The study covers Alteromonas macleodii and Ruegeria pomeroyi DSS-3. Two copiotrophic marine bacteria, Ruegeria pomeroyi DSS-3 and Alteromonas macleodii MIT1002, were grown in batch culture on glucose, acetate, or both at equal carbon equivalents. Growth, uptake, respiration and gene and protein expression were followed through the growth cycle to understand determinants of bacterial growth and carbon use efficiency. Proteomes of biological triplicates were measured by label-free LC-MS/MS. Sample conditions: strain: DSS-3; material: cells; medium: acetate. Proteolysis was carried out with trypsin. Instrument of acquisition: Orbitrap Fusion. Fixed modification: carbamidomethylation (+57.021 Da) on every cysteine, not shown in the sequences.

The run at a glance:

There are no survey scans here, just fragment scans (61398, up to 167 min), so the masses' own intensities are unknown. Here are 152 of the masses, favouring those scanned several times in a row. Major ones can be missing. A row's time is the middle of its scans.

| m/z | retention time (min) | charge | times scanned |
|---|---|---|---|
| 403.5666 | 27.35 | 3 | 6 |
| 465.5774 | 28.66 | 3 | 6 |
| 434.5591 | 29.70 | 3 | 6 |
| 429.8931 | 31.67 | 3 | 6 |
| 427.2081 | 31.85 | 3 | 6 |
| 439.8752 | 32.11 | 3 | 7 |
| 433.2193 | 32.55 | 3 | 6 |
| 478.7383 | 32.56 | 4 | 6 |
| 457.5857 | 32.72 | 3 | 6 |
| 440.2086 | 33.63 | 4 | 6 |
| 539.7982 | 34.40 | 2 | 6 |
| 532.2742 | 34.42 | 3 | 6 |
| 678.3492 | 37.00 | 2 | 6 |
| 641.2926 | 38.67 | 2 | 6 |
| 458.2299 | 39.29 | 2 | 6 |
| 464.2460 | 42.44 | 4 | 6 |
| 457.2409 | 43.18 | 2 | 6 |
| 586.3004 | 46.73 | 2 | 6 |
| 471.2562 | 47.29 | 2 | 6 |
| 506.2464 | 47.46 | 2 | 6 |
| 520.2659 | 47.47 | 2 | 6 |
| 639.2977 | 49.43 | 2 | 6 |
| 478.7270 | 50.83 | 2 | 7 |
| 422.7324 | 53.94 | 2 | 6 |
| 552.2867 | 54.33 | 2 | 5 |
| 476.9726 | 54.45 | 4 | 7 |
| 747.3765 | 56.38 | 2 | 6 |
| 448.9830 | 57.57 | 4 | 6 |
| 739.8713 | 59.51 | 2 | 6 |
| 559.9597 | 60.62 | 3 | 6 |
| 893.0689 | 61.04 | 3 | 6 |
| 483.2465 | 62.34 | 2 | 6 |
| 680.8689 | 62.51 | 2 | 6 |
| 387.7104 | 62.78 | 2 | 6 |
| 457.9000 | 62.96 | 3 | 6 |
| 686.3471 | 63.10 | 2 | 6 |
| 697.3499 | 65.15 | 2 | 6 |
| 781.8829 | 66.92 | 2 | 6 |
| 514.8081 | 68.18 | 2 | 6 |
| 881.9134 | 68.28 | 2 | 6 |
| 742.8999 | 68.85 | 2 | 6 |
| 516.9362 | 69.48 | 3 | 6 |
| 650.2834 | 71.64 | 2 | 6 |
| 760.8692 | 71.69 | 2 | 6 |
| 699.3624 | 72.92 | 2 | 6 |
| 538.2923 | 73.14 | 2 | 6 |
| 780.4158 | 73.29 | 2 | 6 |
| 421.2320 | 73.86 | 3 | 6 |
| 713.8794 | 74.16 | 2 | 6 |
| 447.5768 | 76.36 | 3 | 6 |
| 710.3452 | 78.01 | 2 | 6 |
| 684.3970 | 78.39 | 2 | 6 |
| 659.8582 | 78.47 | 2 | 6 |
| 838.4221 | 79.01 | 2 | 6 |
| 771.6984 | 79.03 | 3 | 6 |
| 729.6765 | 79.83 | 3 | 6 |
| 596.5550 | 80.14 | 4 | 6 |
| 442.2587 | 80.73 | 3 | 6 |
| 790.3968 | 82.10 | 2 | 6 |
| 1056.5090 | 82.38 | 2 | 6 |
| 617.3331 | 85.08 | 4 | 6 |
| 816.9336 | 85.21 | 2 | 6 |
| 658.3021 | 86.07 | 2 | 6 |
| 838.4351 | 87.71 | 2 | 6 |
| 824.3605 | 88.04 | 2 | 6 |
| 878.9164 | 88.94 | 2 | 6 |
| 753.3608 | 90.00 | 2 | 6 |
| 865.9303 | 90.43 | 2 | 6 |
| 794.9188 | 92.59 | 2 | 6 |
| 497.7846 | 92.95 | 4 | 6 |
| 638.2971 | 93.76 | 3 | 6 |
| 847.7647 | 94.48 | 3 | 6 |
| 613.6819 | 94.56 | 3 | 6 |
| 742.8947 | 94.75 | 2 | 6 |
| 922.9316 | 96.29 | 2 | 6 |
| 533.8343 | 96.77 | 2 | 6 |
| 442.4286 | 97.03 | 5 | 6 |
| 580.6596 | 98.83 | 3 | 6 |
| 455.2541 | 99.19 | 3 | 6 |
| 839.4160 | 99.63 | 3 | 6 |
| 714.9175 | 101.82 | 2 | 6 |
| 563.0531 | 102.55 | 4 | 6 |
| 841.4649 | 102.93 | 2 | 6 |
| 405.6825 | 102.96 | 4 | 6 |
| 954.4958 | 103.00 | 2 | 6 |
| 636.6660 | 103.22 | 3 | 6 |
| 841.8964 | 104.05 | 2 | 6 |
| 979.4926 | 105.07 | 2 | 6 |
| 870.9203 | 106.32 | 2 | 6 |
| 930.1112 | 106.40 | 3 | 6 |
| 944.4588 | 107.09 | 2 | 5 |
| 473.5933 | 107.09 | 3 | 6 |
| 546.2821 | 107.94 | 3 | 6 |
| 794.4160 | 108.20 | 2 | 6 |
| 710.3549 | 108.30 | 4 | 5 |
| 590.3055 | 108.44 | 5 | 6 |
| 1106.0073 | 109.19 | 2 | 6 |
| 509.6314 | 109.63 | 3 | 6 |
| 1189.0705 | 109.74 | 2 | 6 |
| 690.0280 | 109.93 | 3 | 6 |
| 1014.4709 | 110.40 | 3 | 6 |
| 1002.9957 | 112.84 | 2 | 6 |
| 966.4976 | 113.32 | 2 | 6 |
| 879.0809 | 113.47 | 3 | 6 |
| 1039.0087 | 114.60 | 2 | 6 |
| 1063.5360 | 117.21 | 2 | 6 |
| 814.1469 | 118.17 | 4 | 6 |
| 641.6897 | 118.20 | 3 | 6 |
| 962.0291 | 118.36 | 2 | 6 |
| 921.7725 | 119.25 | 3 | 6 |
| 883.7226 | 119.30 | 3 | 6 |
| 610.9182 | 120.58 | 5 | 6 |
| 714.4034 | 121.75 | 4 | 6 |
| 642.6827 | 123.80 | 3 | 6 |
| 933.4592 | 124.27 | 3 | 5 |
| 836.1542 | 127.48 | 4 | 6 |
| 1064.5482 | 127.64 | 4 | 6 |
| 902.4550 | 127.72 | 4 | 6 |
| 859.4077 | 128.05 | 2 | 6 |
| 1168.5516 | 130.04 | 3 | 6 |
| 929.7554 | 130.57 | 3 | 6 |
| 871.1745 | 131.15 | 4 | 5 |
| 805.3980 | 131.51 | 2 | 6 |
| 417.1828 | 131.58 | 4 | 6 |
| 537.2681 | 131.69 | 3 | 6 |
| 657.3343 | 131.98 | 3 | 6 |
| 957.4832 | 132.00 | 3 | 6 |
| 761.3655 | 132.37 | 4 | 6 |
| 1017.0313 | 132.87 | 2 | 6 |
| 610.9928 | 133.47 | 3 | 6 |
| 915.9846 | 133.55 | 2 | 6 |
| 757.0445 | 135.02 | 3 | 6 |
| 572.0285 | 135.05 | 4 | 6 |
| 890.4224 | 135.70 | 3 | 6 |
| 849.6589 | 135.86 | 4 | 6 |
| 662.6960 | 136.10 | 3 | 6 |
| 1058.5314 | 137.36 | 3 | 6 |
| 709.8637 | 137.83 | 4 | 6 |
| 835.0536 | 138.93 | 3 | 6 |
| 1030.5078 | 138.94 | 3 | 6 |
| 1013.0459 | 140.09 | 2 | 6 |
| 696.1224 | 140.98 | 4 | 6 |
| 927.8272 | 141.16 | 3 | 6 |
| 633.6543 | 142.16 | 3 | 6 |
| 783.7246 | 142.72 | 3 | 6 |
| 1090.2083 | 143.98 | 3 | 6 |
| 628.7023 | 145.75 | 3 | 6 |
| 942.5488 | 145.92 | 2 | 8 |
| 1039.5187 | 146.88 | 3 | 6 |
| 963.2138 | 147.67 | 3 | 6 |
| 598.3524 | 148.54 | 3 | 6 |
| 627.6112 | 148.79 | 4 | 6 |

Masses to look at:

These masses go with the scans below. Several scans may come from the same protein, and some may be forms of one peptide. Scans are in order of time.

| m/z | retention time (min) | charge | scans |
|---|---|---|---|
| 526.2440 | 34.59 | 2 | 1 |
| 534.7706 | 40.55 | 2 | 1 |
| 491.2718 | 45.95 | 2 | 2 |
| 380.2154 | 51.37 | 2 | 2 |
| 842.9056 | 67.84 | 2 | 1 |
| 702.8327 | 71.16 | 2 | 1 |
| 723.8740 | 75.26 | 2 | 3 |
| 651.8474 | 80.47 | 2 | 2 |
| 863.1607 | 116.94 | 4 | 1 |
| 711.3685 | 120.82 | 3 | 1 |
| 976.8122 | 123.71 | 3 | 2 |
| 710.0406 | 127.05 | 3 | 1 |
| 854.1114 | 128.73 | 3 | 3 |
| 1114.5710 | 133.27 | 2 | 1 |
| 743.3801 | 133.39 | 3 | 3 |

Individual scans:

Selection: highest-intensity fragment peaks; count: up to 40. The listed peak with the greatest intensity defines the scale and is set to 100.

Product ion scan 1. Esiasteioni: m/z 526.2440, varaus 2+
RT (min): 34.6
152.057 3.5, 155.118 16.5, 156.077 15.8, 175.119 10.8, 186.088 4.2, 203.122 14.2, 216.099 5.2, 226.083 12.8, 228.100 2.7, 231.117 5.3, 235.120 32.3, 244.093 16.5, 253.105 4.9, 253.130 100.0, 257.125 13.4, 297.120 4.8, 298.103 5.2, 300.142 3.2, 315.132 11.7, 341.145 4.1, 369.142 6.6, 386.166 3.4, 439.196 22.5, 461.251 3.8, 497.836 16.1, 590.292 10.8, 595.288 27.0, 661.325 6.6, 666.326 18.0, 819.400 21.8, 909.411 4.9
Leading candidate: AANEAGVGEPH
Posterior probability: 99%
Source protein: WHEP-TRS domain-containing protein (SPO1866, Q5LSA2)
Ion assignments: 156.077 is y1+, 186.088 is int(AN), 216.099 is int(NE-CO), 226.083 is int(NE-H2O), 235.120 is y2-H2O+, 244.093 is int(NE), 253.130 is y2+, 257.125 is b3+, 297.120 is int(ANE-H2O), 315.132 is int(ANE), 369.142 is b4-NH3+, 386.166 is b4+, 439.196 is y4+, 595.288 is y6+, 666.326 is y7+, 909.411 is y9+

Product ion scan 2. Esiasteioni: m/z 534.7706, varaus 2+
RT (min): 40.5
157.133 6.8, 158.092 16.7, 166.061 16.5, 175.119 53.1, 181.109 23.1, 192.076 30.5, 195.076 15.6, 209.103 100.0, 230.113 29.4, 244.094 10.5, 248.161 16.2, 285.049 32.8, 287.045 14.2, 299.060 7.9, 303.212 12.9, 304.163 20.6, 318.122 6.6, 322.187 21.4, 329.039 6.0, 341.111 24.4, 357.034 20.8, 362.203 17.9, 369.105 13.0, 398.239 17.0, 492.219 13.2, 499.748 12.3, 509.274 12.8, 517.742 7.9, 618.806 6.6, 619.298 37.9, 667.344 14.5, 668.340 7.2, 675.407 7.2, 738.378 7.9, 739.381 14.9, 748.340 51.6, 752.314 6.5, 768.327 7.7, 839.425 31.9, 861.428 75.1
Leading candidate: TQTASAFSGAK
Posterior probability: 90%
Source protein: NUDIX domain protein (SPO3279, Q5LND2)
Ion assignments: 230.113 is b2+, 362.203 is y4+, 509.274 is y5+, 667.344 is y7+, 738.378 is y8+, 839.425 is y9+
Probably co-isolated: AHLEGNLCR, charge 2, m/z 535.26; its peaks: 175.119 is y1+, 209.103 is b2+, 322.187 is b3+, 619.298 is y5+, 748.340 is y6+, 861.428 is y7+

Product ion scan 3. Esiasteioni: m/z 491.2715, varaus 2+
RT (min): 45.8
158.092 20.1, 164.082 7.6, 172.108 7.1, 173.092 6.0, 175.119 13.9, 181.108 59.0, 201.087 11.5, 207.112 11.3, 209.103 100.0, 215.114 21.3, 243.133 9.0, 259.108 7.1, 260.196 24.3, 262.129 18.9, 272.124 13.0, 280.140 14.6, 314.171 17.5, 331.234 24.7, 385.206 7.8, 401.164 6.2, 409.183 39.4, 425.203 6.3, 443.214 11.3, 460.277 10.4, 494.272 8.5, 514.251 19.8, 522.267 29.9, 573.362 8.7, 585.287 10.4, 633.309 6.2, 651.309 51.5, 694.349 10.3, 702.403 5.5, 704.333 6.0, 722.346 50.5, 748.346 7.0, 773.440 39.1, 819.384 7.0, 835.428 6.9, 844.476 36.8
Leading candidate: HAAEIEALK
Posterior probability: 99%
Source protein: WHEP-TRS domain-containing protein (SPO1866, Q5LSA2)
Ion assignments: 173.092 is int(AE-CO), 181.108 is a2+, 201.087 is int(AE), 209.103 is b2+, 243.133 is int(EI), 260.196 is y2+, 262.129 is b3-H2O+, 272.124 is int(AAE), 280.140 is b3+, 314.171 is int(AEI), 331.234 is y3+, 385.206 is int(AAEI), 409.183 is b4+, 443.214 is int(AEIE), 460.277 is y4+, 494.272 is a5+, 522.267 is b5+, 573.362 is y5+, 651.309 is b6+, 694.349 is a7+, 702.403 is y6+, 704.333 is b7-H2O+, 722.346 is b7+, 773.440 is y7+, 835.428 is b8+, 844.476 is y8+

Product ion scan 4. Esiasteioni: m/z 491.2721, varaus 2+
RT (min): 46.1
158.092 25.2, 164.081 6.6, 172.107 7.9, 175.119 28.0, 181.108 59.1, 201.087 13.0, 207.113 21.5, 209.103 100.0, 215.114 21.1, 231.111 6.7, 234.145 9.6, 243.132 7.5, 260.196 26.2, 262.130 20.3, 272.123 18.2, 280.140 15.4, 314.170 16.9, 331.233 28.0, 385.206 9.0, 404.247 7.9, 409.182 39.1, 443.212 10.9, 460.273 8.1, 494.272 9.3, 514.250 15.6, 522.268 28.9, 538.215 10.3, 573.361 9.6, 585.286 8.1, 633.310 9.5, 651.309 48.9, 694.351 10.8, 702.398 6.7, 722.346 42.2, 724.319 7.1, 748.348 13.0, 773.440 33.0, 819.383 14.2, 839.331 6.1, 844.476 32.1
The same precursor as scan 3 and at about the same time. Shared peaks include scan 3's b7+, y2+, y3+, y4+, y5+, y6+, y7+ and y8+.
Leading candidate: HAAEIEALK
Posterior probability: 99%
Source protein: WHEP-TRS domain-containing protein (SPO1866, Q5LSA2)
Ion assignments: 181.108 is a2+, 201.087 is int(AE), 209.103 is b2+, 243.132 is int(EI), 260.196 is y2+, 262.130 is b3-H2O+, 272.123 is int(AAE), 280.140 is b3+, 314.170 is int(AEI), 331.233 is y3+, 385.206 is int(AAEI), 409.182 is b4+, 443.212 is int(AEIE), 460.273 is y4+, 494.272 is a5+, 522.268 is b5+, 573.361 is y5+, 651.309 is b6+, 694.351 is a7+, 702.398 is y6+, 722.346 is b7+, 773.440 is y7+, 844.476 is y8+

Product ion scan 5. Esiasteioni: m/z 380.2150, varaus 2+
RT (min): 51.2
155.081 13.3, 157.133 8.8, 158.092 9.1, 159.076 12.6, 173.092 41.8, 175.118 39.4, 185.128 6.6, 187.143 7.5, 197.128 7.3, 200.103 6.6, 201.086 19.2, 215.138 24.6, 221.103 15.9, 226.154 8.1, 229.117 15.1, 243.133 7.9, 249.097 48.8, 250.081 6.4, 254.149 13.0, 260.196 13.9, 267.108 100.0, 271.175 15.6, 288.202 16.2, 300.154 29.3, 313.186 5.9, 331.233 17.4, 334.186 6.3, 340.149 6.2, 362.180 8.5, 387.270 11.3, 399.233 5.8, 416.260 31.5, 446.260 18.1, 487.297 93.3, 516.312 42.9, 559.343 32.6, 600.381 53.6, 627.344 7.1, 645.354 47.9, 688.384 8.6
Leading candidate: AEIDALK
Posterior probability: 65%
Other contenders: AEIDAIK (prob. 30%)
Source protein: WHEP-TRS domain-containing protein (SPO1866, Q5LSA2)
Ion assignments (best match): 173.092 is a2+, 201.086 is b2+, 260.196 is y2+, 331.233 is y3+, 446.260 is y4+, 559.343 is y5+, 688.384 is y6+

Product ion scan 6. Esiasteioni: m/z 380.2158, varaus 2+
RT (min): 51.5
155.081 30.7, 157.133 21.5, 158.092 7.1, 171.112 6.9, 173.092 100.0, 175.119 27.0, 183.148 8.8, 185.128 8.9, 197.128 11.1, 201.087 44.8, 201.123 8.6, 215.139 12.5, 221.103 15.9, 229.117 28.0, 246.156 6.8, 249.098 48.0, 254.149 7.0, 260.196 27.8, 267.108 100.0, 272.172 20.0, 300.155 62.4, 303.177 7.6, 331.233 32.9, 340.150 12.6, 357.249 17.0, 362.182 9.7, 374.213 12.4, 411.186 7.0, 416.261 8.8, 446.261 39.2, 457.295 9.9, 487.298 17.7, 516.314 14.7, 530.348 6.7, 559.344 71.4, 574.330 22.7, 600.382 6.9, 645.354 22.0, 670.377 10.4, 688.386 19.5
Leading candidate: AEIDALK
Posterior probability: 65%
Other contenders: AEIDAIK (prob. 30%)
Source protein: WHEP-TRS domain-containing protein (SPO1866, Q5LSA2)
Ion assignments (best match): 173.092 is a2+, 201.087 is b2+, 260.196 is y2+, 300.155 is int(IDA), 331.233 is y3+, 411.186 is b4-H2O+, 446.261 is y4+, 559.344 is y5+, 670.377 is y6-H2O+, 688.386 is y6+

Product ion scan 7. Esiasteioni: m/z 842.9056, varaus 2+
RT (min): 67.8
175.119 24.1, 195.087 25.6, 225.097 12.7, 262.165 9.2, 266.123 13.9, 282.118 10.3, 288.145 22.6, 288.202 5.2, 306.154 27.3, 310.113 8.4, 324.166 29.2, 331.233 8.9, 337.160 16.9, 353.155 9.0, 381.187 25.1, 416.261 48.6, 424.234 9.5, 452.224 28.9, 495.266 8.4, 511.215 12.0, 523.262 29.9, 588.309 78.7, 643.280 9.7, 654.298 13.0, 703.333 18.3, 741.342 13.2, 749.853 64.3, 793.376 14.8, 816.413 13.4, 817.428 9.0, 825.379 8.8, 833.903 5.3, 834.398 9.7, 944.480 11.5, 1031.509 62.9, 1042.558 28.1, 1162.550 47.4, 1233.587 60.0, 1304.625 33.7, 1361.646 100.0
Leading candidate: VSHGAAMSQLDGDLQR
Posterior probability: 99%
Source protein: WHEP-TRS domain-containing protein (SPO1866, Q5LSA2)
Ion assignments: 175.119 is y1+, 195.087 is int(HG), 225.097 is int(SH), 266.123 is int(HGA), 282.118 is int(SHG), 306.154 is b3-H2O+, 324.166 is b3+, 337.160 is int(HGAA), 353.155 is int(SHGA), 381.187 is b4+, 416.261 is y3+, 452.224 is b5+, 495.266 is a6+, 523.262 is b6+, 588.309 is y5+, 654.298 is b7+, 703.333 is y6+, 749.853 is y14++, 793.376 is y15++, 816.413 is y7+, 833.903 is precursor-H2O++, 834.398 is precursor-NH3++, 944.480 is y8+, 1031.509 is y9+, 1162.550 is y10+, 1233.587 is y11+, 1304.625 is y12+, 1361.646 is y13+

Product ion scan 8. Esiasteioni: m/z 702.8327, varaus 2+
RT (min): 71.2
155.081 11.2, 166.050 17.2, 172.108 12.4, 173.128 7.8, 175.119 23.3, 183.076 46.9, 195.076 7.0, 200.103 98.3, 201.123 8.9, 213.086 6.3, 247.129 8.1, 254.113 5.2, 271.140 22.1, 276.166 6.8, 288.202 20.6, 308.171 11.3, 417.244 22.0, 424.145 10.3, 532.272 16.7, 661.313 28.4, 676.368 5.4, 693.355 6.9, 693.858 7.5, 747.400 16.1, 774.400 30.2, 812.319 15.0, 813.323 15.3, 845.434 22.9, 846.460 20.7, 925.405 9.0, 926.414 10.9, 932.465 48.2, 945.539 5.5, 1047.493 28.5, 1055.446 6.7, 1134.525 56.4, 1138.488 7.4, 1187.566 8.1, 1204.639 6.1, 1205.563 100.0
Leading candidate: AQASDSAIEDELR
Posterior probability: 99%
Source protein: WHEP-TRS domain-containing protein (SPO1866, Q5LSA2)
Ion assignments: 172.108 is a2+, 175.119 is y1+, 183.076 is b2-NH3+, 200.103 is b2+, 254.113 is b3-NH3+, 271.140 is b3+, 288.202 is y2+, 417.244 is y3+, 532.272 is y4+, 661.313 is y5+, 774.400 is y6+, 845.434 is y7+, 932.465 is y8+, 1047.493 is y9+, 1134.525 is y10+, 1205.563 is y11+

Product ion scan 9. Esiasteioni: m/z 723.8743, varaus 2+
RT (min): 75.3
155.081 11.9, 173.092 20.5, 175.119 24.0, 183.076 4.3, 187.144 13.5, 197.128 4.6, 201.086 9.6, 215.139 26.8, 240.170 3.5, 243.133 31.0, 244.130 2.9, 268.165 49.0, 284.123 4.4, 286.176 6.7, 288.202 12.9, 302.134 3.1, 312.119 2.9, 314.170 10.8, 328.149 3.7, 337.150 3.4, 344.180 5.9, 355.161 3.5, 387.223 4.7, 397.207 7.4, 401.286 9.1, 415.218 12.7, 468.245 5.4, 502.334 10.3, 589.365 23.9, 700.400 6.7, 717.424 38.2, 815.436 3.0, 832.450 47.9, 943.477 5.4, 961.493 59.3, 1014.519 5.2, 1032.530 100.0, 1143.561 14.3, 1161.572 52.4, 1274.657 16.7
Leading candidate: ATLEAEDQSTLLR
Posterior probability: 99%
Source protein: WHEP-TRS domain-containing protein (SPO1866, Q5LSA2)
Ion assignments: 155.081 is b2-H2O+, 173.092 is b2+, 175.119 is y1+, 183.076 is int(EA-H2O), 187.144 is int(TL-CO), 197.128 is int(TL-H2O), 201.086 is int(EA), 215.139 is int(TL), 243.133 is int(LE), 268.165 is b3-H2O+, 286.176 is b3+, 288.202 is y2+, 314.170 is int(LEA), 344.180 is int(TLE), 387.223 is a4+, 397.207 is b4-H2O+, 401.286 is y3+, 415.218 is b4+, 468.245 is b5-H2O+, 502.334 is y4+, 589.365 is y5+, 700.400 is y6-NH3+, 717.424 is y6+, 832.450 is y7+, 943.477 is y8-H2O+, 961.493 is y8+, 1014.519 is y9-H2O+, 1032.530 is y9+, 1143.561 is y10-H2O+, 1161.572 is y10+, 1274.657 is y11+

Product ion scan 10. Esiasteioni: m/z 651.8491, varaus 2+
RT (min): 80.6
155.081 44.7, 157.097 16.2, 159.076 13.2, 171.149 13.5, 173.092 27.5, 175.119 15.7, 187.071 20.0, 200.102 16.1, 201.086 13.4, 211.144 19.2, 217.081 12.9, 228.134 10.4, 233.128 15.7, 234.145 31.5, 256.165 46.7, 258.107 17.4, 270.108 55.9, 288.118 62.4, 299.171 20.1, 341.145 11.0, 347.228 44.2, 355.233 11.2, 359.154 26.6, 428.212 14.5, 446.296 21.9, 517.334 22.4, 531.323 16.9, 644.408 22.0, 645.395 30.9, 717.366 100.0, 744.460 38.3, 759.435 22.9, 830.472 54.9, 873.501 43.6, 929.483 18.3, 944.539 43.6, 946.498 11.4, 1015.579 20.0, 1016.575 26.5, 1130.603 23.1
Leading candidate: ATDAAEVQAVLSK
Posterior probability: 99%
Source protein: WHEP-TRS domain-containing protein (SPO1866, Q5LSA2)
Ion assignments: 155.081 is b2-H2O+, 159.076 is int(DA-CO), 173.092 is b2+, 187.071 is int(DA), 200.102 is int(QA), 201.086 is int(AE), 217.081 is int(TD), 228.134 is int(VQ), 234.145 is y2+, 258.107 is int(DAA), 270.108 is b3-H2O+, 288.118 is b3+, 299.171 is int(VQA), 341.145 is b4-H2O+, 347.228 is y3+, 359.154 is b4+, 428.212 is int(AEVQ), 446.296 is y4+, 517.334 is y5+, 645.395 is y6+, 744.460 is y7+, 873.501 is y8+, 944.539 is y9+, 1015.579 is y10+, 1130.603 is y11+

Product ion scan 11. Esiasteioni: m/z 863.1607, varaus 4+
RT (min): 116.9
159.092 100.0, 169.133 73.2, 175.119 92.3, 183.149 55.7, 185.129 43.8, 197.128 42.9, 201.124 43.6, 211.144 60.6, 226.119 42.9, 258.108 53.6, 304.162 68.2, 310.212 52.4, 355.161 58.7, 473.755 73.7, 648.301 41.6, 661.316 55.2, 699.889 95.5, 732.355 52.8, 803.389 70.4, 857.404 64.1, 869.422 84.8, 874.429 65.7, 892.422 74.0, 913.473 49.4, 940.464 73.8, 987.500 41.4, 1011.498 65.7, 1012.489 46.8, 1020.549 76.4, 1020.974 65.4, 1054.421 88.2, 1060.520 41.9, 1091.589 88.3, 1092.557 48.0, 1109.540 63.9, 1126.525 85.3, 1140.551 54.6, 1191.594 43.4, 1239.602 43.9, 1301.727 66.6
Leading candidate: IGAGVEALAMPQEAAPPSEPTGADSDLAAALEDER
Posterior probability: 90%
Source protein: WHEP-TRS domain-containing protein (SPO1866, Q5LSA2)
Ion assignments: 175.119 is y1+, 304.162 is y2+, 355.161 is int(PQE), 661.316 is y5+, 732.355 is y6+, 803.389 is y7+, 857.404 is y8-NH3+, 874.429 is y8+, 913.473 is b10+, 987.500 is y9+, 1020.974 is y20++

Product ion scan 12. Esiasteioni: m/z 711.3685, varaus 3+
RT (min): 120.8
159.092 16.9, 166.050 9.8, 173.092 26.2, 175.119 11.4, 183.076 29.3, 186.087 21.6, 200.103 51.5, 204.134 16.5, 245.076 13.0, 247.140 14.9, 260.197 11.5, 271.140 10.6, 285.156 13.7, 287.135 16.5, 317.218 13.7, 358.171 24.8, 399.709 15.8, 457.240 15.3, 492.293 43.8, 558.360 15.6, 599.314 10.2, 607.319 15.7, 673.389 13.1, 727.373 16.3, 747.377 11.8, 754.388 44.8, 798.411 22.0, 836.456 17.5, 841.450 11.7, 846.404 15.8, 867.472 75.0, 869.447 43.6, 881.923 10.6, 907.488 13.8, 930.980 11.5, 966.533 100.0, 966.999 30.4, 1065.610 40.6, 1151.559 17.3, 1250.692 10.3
Leading candidate: AQASDSAIEDELRTEIAALK as its M+1 isotope
Posterior probability: 60%
Other contenders: none of these (prob. 40%)
Source protein: WHEP-TRS domain-containing protein (SPO1866, Q5LSA2), if the peptide is right
Ion assignments: 183.076 is b2-NH3+, 200.103 is b2+, 260.197 is y2+, 271.140 is b3+, 358.171 is b4+, 930.980 is y17++

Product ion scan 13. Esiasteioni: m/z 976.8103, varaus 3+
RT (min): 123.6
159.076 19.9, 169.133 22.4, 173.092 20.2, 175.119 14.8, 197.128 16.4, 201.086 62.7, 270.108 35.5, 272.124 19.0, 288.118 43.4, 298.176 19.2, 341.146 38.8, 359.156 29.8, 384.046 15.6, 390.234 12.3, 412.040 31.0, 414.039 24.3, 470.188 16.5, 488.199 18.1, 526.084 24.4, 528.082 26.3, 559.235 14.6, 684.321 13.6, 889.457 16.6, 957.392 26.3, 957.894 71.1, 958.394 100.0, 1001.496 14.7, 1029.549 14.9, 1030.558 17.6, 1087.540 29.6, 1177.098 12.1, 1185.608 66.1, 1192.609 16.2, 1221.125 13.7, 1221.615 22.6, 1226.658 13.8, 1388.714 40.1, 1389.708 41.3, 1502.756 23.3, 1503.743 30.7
Leading candidate: AESAEAPVTAAEDGELEQLKADLAEATAK
Posterior probability: 90%
Source protein: WHEP-TRS domain-containing protein (SPO1866, Q5LSA2)
Ion assignments: 159.076 is int(SA), 169.133 is int(PV-CO), 173.092 is a2+, 197.128 is int(PV), 201.086 is b2+, 270.108 is b3-H2O+, 272.124 is int(AEA), 288.118 is b3+, 298.176 is int(PVT), 341.146 is b4-H2O+, 359.156 is b4+, 390.234 is y4+, 470.188 is b5-H2O+, 488.199 is b5+, 559.235 is b6+, 889.457 is y9+, 1001.496 is y19++, 1087.540 is y21++, 1177.098 is y23-NH3++, 1185.608 is y23++, 1221.125 is y24++

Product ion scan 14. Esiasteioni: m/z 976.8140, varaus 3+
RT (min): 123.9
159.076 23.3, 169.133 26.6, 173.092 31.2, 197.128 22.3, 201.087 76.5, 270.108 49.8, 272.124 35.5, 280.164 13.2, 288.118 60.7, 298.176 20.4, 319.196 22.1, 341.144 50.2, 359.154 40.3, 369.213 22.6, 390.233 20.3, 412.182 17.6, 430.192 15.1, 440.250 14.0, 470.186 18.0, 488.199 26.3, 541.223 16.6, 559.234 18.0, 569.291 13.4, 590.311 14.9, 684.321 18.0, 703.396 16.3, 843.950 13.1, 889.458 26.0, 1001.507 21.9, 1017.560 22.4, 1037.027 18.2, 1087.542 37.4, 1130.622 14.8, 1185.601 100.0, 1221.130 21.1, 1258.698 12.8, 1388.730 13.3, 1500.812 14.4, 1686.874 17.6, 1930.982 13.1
The same precursor as scan 13 and at about the same time. Shared peaks include that scan's b5+, b6+, y4+, y9+, y19++, y21++, y23++ and y24++.
Leading candidate: AESAEAPVTAAEDGELEQLKADLAEATAK
Posterior probability: 99%
Source protein: WHEP-TRS domain-containing protein (SPO1866, Q5LSA2)
Ion assignments: 159.076 is int(SA), 169.133 is int(PV-CO), 173.092 is a2+, 197.128 is int(PV), 201.087 is b2+, 270.108 is b3-H2O+, 272.124 is int(AEA), 280.164 is int(PVT-H2O), 288.118 is b3+, 298.176 is int(PVT), 319.196 is y3+, 341.144 is b4-H2O+, 359.154 is b4+, 369.213 is int(APVT), 390.233 is y4+, 440.250 is int(PVTAA), 470.186 is b5-H2O+, 488.199 is b5+, 541.223 is b6-H2O+, 559.234 is b6+, 569.291 is int(PVTAAE), 590.311 is y6+, 703.396 is y7+, 843.950 is y16++, 889.458 is y9+, 1001.507 is y19++, 1017.560 is y10+, 1037.027 is y20++, 1087.542 is y21++, 1130.622 is y11+, 1185.601 is y23++, 1221.130 is y24++, 1258.698 is y12+, 1500.812 is y14+, 1686.874 is y16+, 1930.982 is y18+

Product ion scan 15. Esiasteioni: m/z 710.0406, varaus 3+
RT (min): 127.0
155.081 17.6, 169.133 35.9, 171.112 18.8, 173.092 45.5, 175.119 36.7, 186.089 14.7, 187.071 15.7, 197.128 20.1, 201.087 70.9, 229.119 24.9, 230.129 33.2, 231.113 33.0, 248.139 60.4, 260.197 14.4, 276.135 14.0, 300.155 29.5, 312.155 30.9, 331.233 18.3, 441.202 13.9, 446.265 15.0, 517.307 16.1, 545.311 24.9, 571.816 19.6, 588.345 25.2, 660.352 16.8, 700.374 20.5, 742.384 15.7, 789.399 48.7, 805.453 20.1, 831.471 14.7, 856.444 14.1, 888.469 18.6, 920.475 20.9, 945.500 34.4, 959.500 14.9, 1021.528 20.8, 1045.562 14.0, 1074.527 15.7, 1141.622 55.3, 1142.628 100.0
Leading candidate: AEIDALKAELDAVEDVDALK
Posterior probability: 90%
Source protein: WHEP-TRS domain-containing protein (SPO1866, Q5LSA2)
Ion assignments: 173.092 is a2+, 201.087 is b2+, 260.197 is y2+, 300.155 is int(IDA), 331.233 is y3+, 446.265 is y4+, 660.352 is y6+, 789.399 is y7+, 888.469 is y8+, 959.500 is y9+, 1074.527 is y10+
Probably co-isolated: QFPVDEIAALASR, charge 2, m/z 708.88; its peaks: 175.119 is y1+, 276.135 is b2+, 517.307 is y5+, 588.345 is y6+, 945.500 is y9+, 1141.622 is y11+

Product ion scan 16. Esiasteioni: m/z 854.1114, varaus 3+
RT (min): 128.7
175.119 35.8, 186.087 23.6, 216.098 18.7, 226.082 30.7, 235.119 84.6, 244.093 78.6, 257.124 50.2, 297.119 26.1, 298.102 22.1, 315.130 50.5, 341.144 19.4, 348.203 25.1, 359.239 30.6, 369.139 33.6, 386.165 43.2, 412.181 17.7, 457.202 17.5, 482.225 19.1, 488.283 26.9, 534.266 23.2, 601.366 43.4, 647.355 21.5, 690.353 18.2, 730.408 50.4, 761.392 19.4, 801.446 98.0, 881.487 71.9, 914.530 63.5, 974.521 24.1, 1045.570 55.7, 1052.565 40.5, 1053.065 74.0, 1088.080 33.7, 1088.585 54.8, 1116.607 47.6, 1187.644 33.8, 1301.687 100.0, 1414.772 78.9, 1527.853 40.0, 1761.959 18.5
Relative to scan 1, the neutral mass is about 1508.84 Da heavier. The peaks in common include that scan's b3+ and b4+. Shifted by that mass: that scan's y2+ to 1761.959 (y16+ here).
Leading candidate: AANEAGVGEPHLINAAMLAELEALR
Posterior probability: 99%
Source protein: WHEP-TRS domain-containing protein (SPO1866, Q5LSA2)
Ion assignments: 175.119 is y1+, 186.087 is int(AN), 216.098 is int(NE-CO), 226.082 is int(NE-H2O), 235.119 is int(PH), 244.093 is int(NE), 257.124 is b3+, 297.119 is int(ANE-H2O), 315.130 is int(ANE), 348.203 is int(PHL), 359.239 is y3+, 369.139 is b4-NH3+, 386.165 is b4+, 457.202 is b5+, 488.283 is y4+, 601.366 is y5+, 730.408 is y6+, 801.446 is y7+, 881.487 is y16++, 914.530 is y8+, 974.521 is y18++, 1045.570 is y9+, 1052.565 is y20++, 1053.065 is y20++ isotope, 1088.080 is y21++, 1088.585 is y21++ isotope, 1116.607 is y10+, 1187.644 is y11+, 1301.687 is y12+, 1414.772 is y13+, 1527.853 is y14+, 1761.959 is y16+

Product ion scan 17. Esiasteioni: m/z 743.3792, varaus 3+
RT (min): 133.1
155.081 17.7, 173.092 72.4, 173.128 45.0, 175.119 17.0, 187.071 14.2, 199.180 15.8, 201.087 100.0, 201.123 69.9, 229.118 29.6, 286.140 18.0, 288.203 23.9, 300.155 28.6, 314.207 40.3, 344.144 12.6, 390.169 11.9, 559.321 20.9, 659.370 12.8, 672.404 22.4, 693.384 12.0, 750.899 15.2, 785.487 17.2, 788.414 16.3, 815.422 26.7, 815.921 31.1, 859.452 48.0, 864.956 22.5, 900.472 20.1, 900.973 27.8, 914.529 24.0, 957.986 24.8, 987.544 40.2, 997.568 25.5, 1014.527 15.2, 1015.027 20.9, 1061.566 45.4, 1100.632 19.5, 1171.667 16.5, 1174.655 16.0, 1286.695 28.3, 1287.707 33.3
Leading candidate: AELDAVEDVDALKAEIEELR
Posterior probability: 99%
Source protein: WHEP-TRS domain-containing protein (SPO1866, Q5LSA2)
Ion assignments: 173.092 is a2+, 175.119 is y1+, 187.071 is int(DA), 201.087 is b2+, 201.123 is int(LD-CO), 229.118 is int(LD), 286.140 is int(DAV), 288.203 is y2+, 300.155 is int(LDA), 344.144 is int(VED), 659.370 is y5+, 693.384 is y12++, 750.899 is y13++, 788.414 is y6+, 815.422 is y14++, 815.921 is y14++ isotope, 859.452 is y7+, 864.956 is y15++, 900.472 is y16++, 900.973 is y16++ isotope, 957.986 is y17++, 987.544 is y8+, 1014.527 is y18++, 1015.027 is y18++ isotope, 1100.632 is y9+, 1171.667 is y10+, 1286.695 is y11+, 1287.707 is y11+ isotope

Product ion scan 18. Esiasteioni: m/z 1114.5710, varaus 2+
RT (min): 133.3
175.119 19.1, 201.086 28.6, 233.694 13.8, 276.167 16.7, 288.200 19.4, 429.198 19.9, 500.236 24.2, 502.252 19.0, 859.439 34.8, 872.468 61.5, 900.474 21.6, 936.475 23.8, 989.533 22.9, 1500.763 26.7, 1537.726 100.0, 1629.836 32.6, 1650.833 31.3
Same neutral mass as scan 17, in a different charge state and at about the same time. Shared peaks include scan 17's b2+, y1+, y2+, y7+ and y16++.
Leading candidate: AELDAVEDVDALKAEIEELR
Posterior probability: 90%
Source protein: WHEP-TRS domain-containing protein (SPO1866, Q5LSA2)
Ion assignments: 175.119 is y1+, 201.086 is b2+, 288.200 is y2+, 429.198 is b4+, 500.236 is b5+, 859.439 is y7+, 900.474 is y16++, 1629.836 is y14+

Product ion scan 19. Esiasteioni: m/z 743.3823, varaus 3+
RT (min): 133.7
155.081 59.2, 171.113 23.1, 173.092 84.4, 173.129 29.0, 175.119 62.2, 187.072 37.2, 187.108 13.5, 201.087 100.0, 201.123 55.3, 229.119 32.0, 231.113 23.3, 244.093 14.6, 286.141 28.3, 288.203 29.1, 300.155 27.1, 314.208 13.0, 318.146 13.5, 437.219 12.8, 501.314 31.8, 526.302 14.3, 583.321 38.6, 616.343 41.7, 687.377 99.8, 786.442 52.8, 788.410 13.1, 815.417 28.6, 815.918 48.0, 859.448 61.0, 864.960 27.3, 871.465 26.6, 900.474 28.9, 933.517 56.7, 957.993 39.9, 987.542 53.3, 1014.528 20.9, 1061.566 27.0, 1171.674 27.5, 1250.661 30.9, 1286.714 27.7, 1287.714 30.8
The same neutral mass as scan 18, at another charge and at about the same time. The peaks in common include scan 18's b2+, y1+, y2+, y7+ and y16++.
Leading candidate: AELDAVEDVDALKAEIEELR
Posterior probability: 99%
Source protein: WHEP-TRS domain-containing protein (SPO1866, Q5LSA2)
Ion assignments: 171.113 is int(AV), 173.092 is a2+, 175.119 is y1+, 187.072 is int(DA), 201.087 is b2+, 201.123 is int(LD-CO), 229.119 is int(LD), 286.141 is int(DAV), 288.203 is y2+, 300.155 is int(LDA), 788.410 is y6+, 815.417 is y14++, 815.918 is y14++ isotope, 859.448 is y7+, 864.960 is y15++, 900.474 is y16++, 957.993 is y17++, 987.542 is y8+, 1014.528 is y18++, 1171.674 is y10+, 1286.714 is y11+, 1287.714 is y11+ isotope
Probably co-isolated: FTAYSDFFPGYFVADQVVR, charge 3, m/z 743.69; its peaks: 501.314 is y4+, 616.343 is y5+, 687.377 is y6+, 786.442 is y7+, 933.517 is y8+, 1250.661 is y11+

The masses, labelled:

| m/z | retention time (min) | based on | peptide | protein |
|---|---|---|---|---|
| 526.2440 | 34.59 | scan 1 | AANEAGVGEPH | WHEP-TRS domain-containing protein (Q5LSA2) |
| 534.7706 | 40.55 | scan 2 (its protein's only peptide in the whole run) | TQTASAFSGAK | NUDIX domain protein (Q5LND2) (rests on one peptide) |
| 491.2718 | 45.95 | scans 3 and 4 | HAAEIEALK | WHEP-TRS domain-containing protein (Q5LSA2) |
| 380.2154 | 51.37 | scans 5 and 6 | AEIDALK (I or L uncertain) | WHEP-TRS domain-containing protein (Q5LSA2) |
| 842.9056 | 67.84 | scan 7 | VSHGAAMSQLDGDLQR | WHEP-TRS domain-containing protein (Q5LSA2) |
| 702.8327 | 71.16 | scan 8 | AQASDSAIEDELR | WHEP-TRS domain-containing protein (Q5LSA2) |
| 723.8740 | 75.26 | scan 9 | ATLEAEDQSTLLR | WHEP-TRS domain-containing protein (Q5LSA2) |
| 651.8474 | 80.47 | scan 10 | ATDAAEVQAVLSK | WHEP-TRS domain-containing protein (Q5LSA2) |
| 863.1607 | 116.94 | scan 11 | IGAGVEALAMPQEAAPPSEPTGADSDLAAALEDER | WHEP-TRS domain-containing protein (Q5LSA2) |
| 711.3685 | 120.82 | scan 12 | AQASDSAIEDELRTEIAALK as its M+1 isotope (uncertain) | WHEP-TRS domain-containing protein (Q5LSA2), if the peptide is right |
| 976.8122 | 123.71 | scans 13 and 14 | AESAEAPVTAAEDGELEQLKADLAEATAK | WHEP-TRS domain-containing protein (Q5LSA2) |
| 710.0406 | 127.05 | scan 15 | AEIDALKAELDAVEDVDALK | WHEP-TRS domain-containing protein (Q5LSA2) |
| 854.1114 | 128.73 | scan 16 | AANEAGVGEPHLINAAMLAELEALR | WHEP-TRS domain-containing protein (Q5LSA2) |
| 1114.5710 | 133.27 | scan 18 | AELDAVEDVDALKAEIEELR | WHEP-TRS domain-containing protein (Q5LSA2) |
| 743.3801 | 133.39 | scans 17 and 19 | AELDAVEDVDALKAEIEELR | WHEP-TRS domain-containing protein (Q5LSA2) |

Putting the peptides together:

- Scans 1, 3, 4, 5, 6, 7, 8, 9, 10, 11, 13, 14, 15, 16, 17, 18 and 19: 12 peptides of WHEP-TRS domain-containing protein (SPO1866, Q5LSA2). These scans cover residues 18-52, 69-106, 122-174, 205-220, 237-261 and 265-277 of its 293 residues. Scan 12 may belong here too.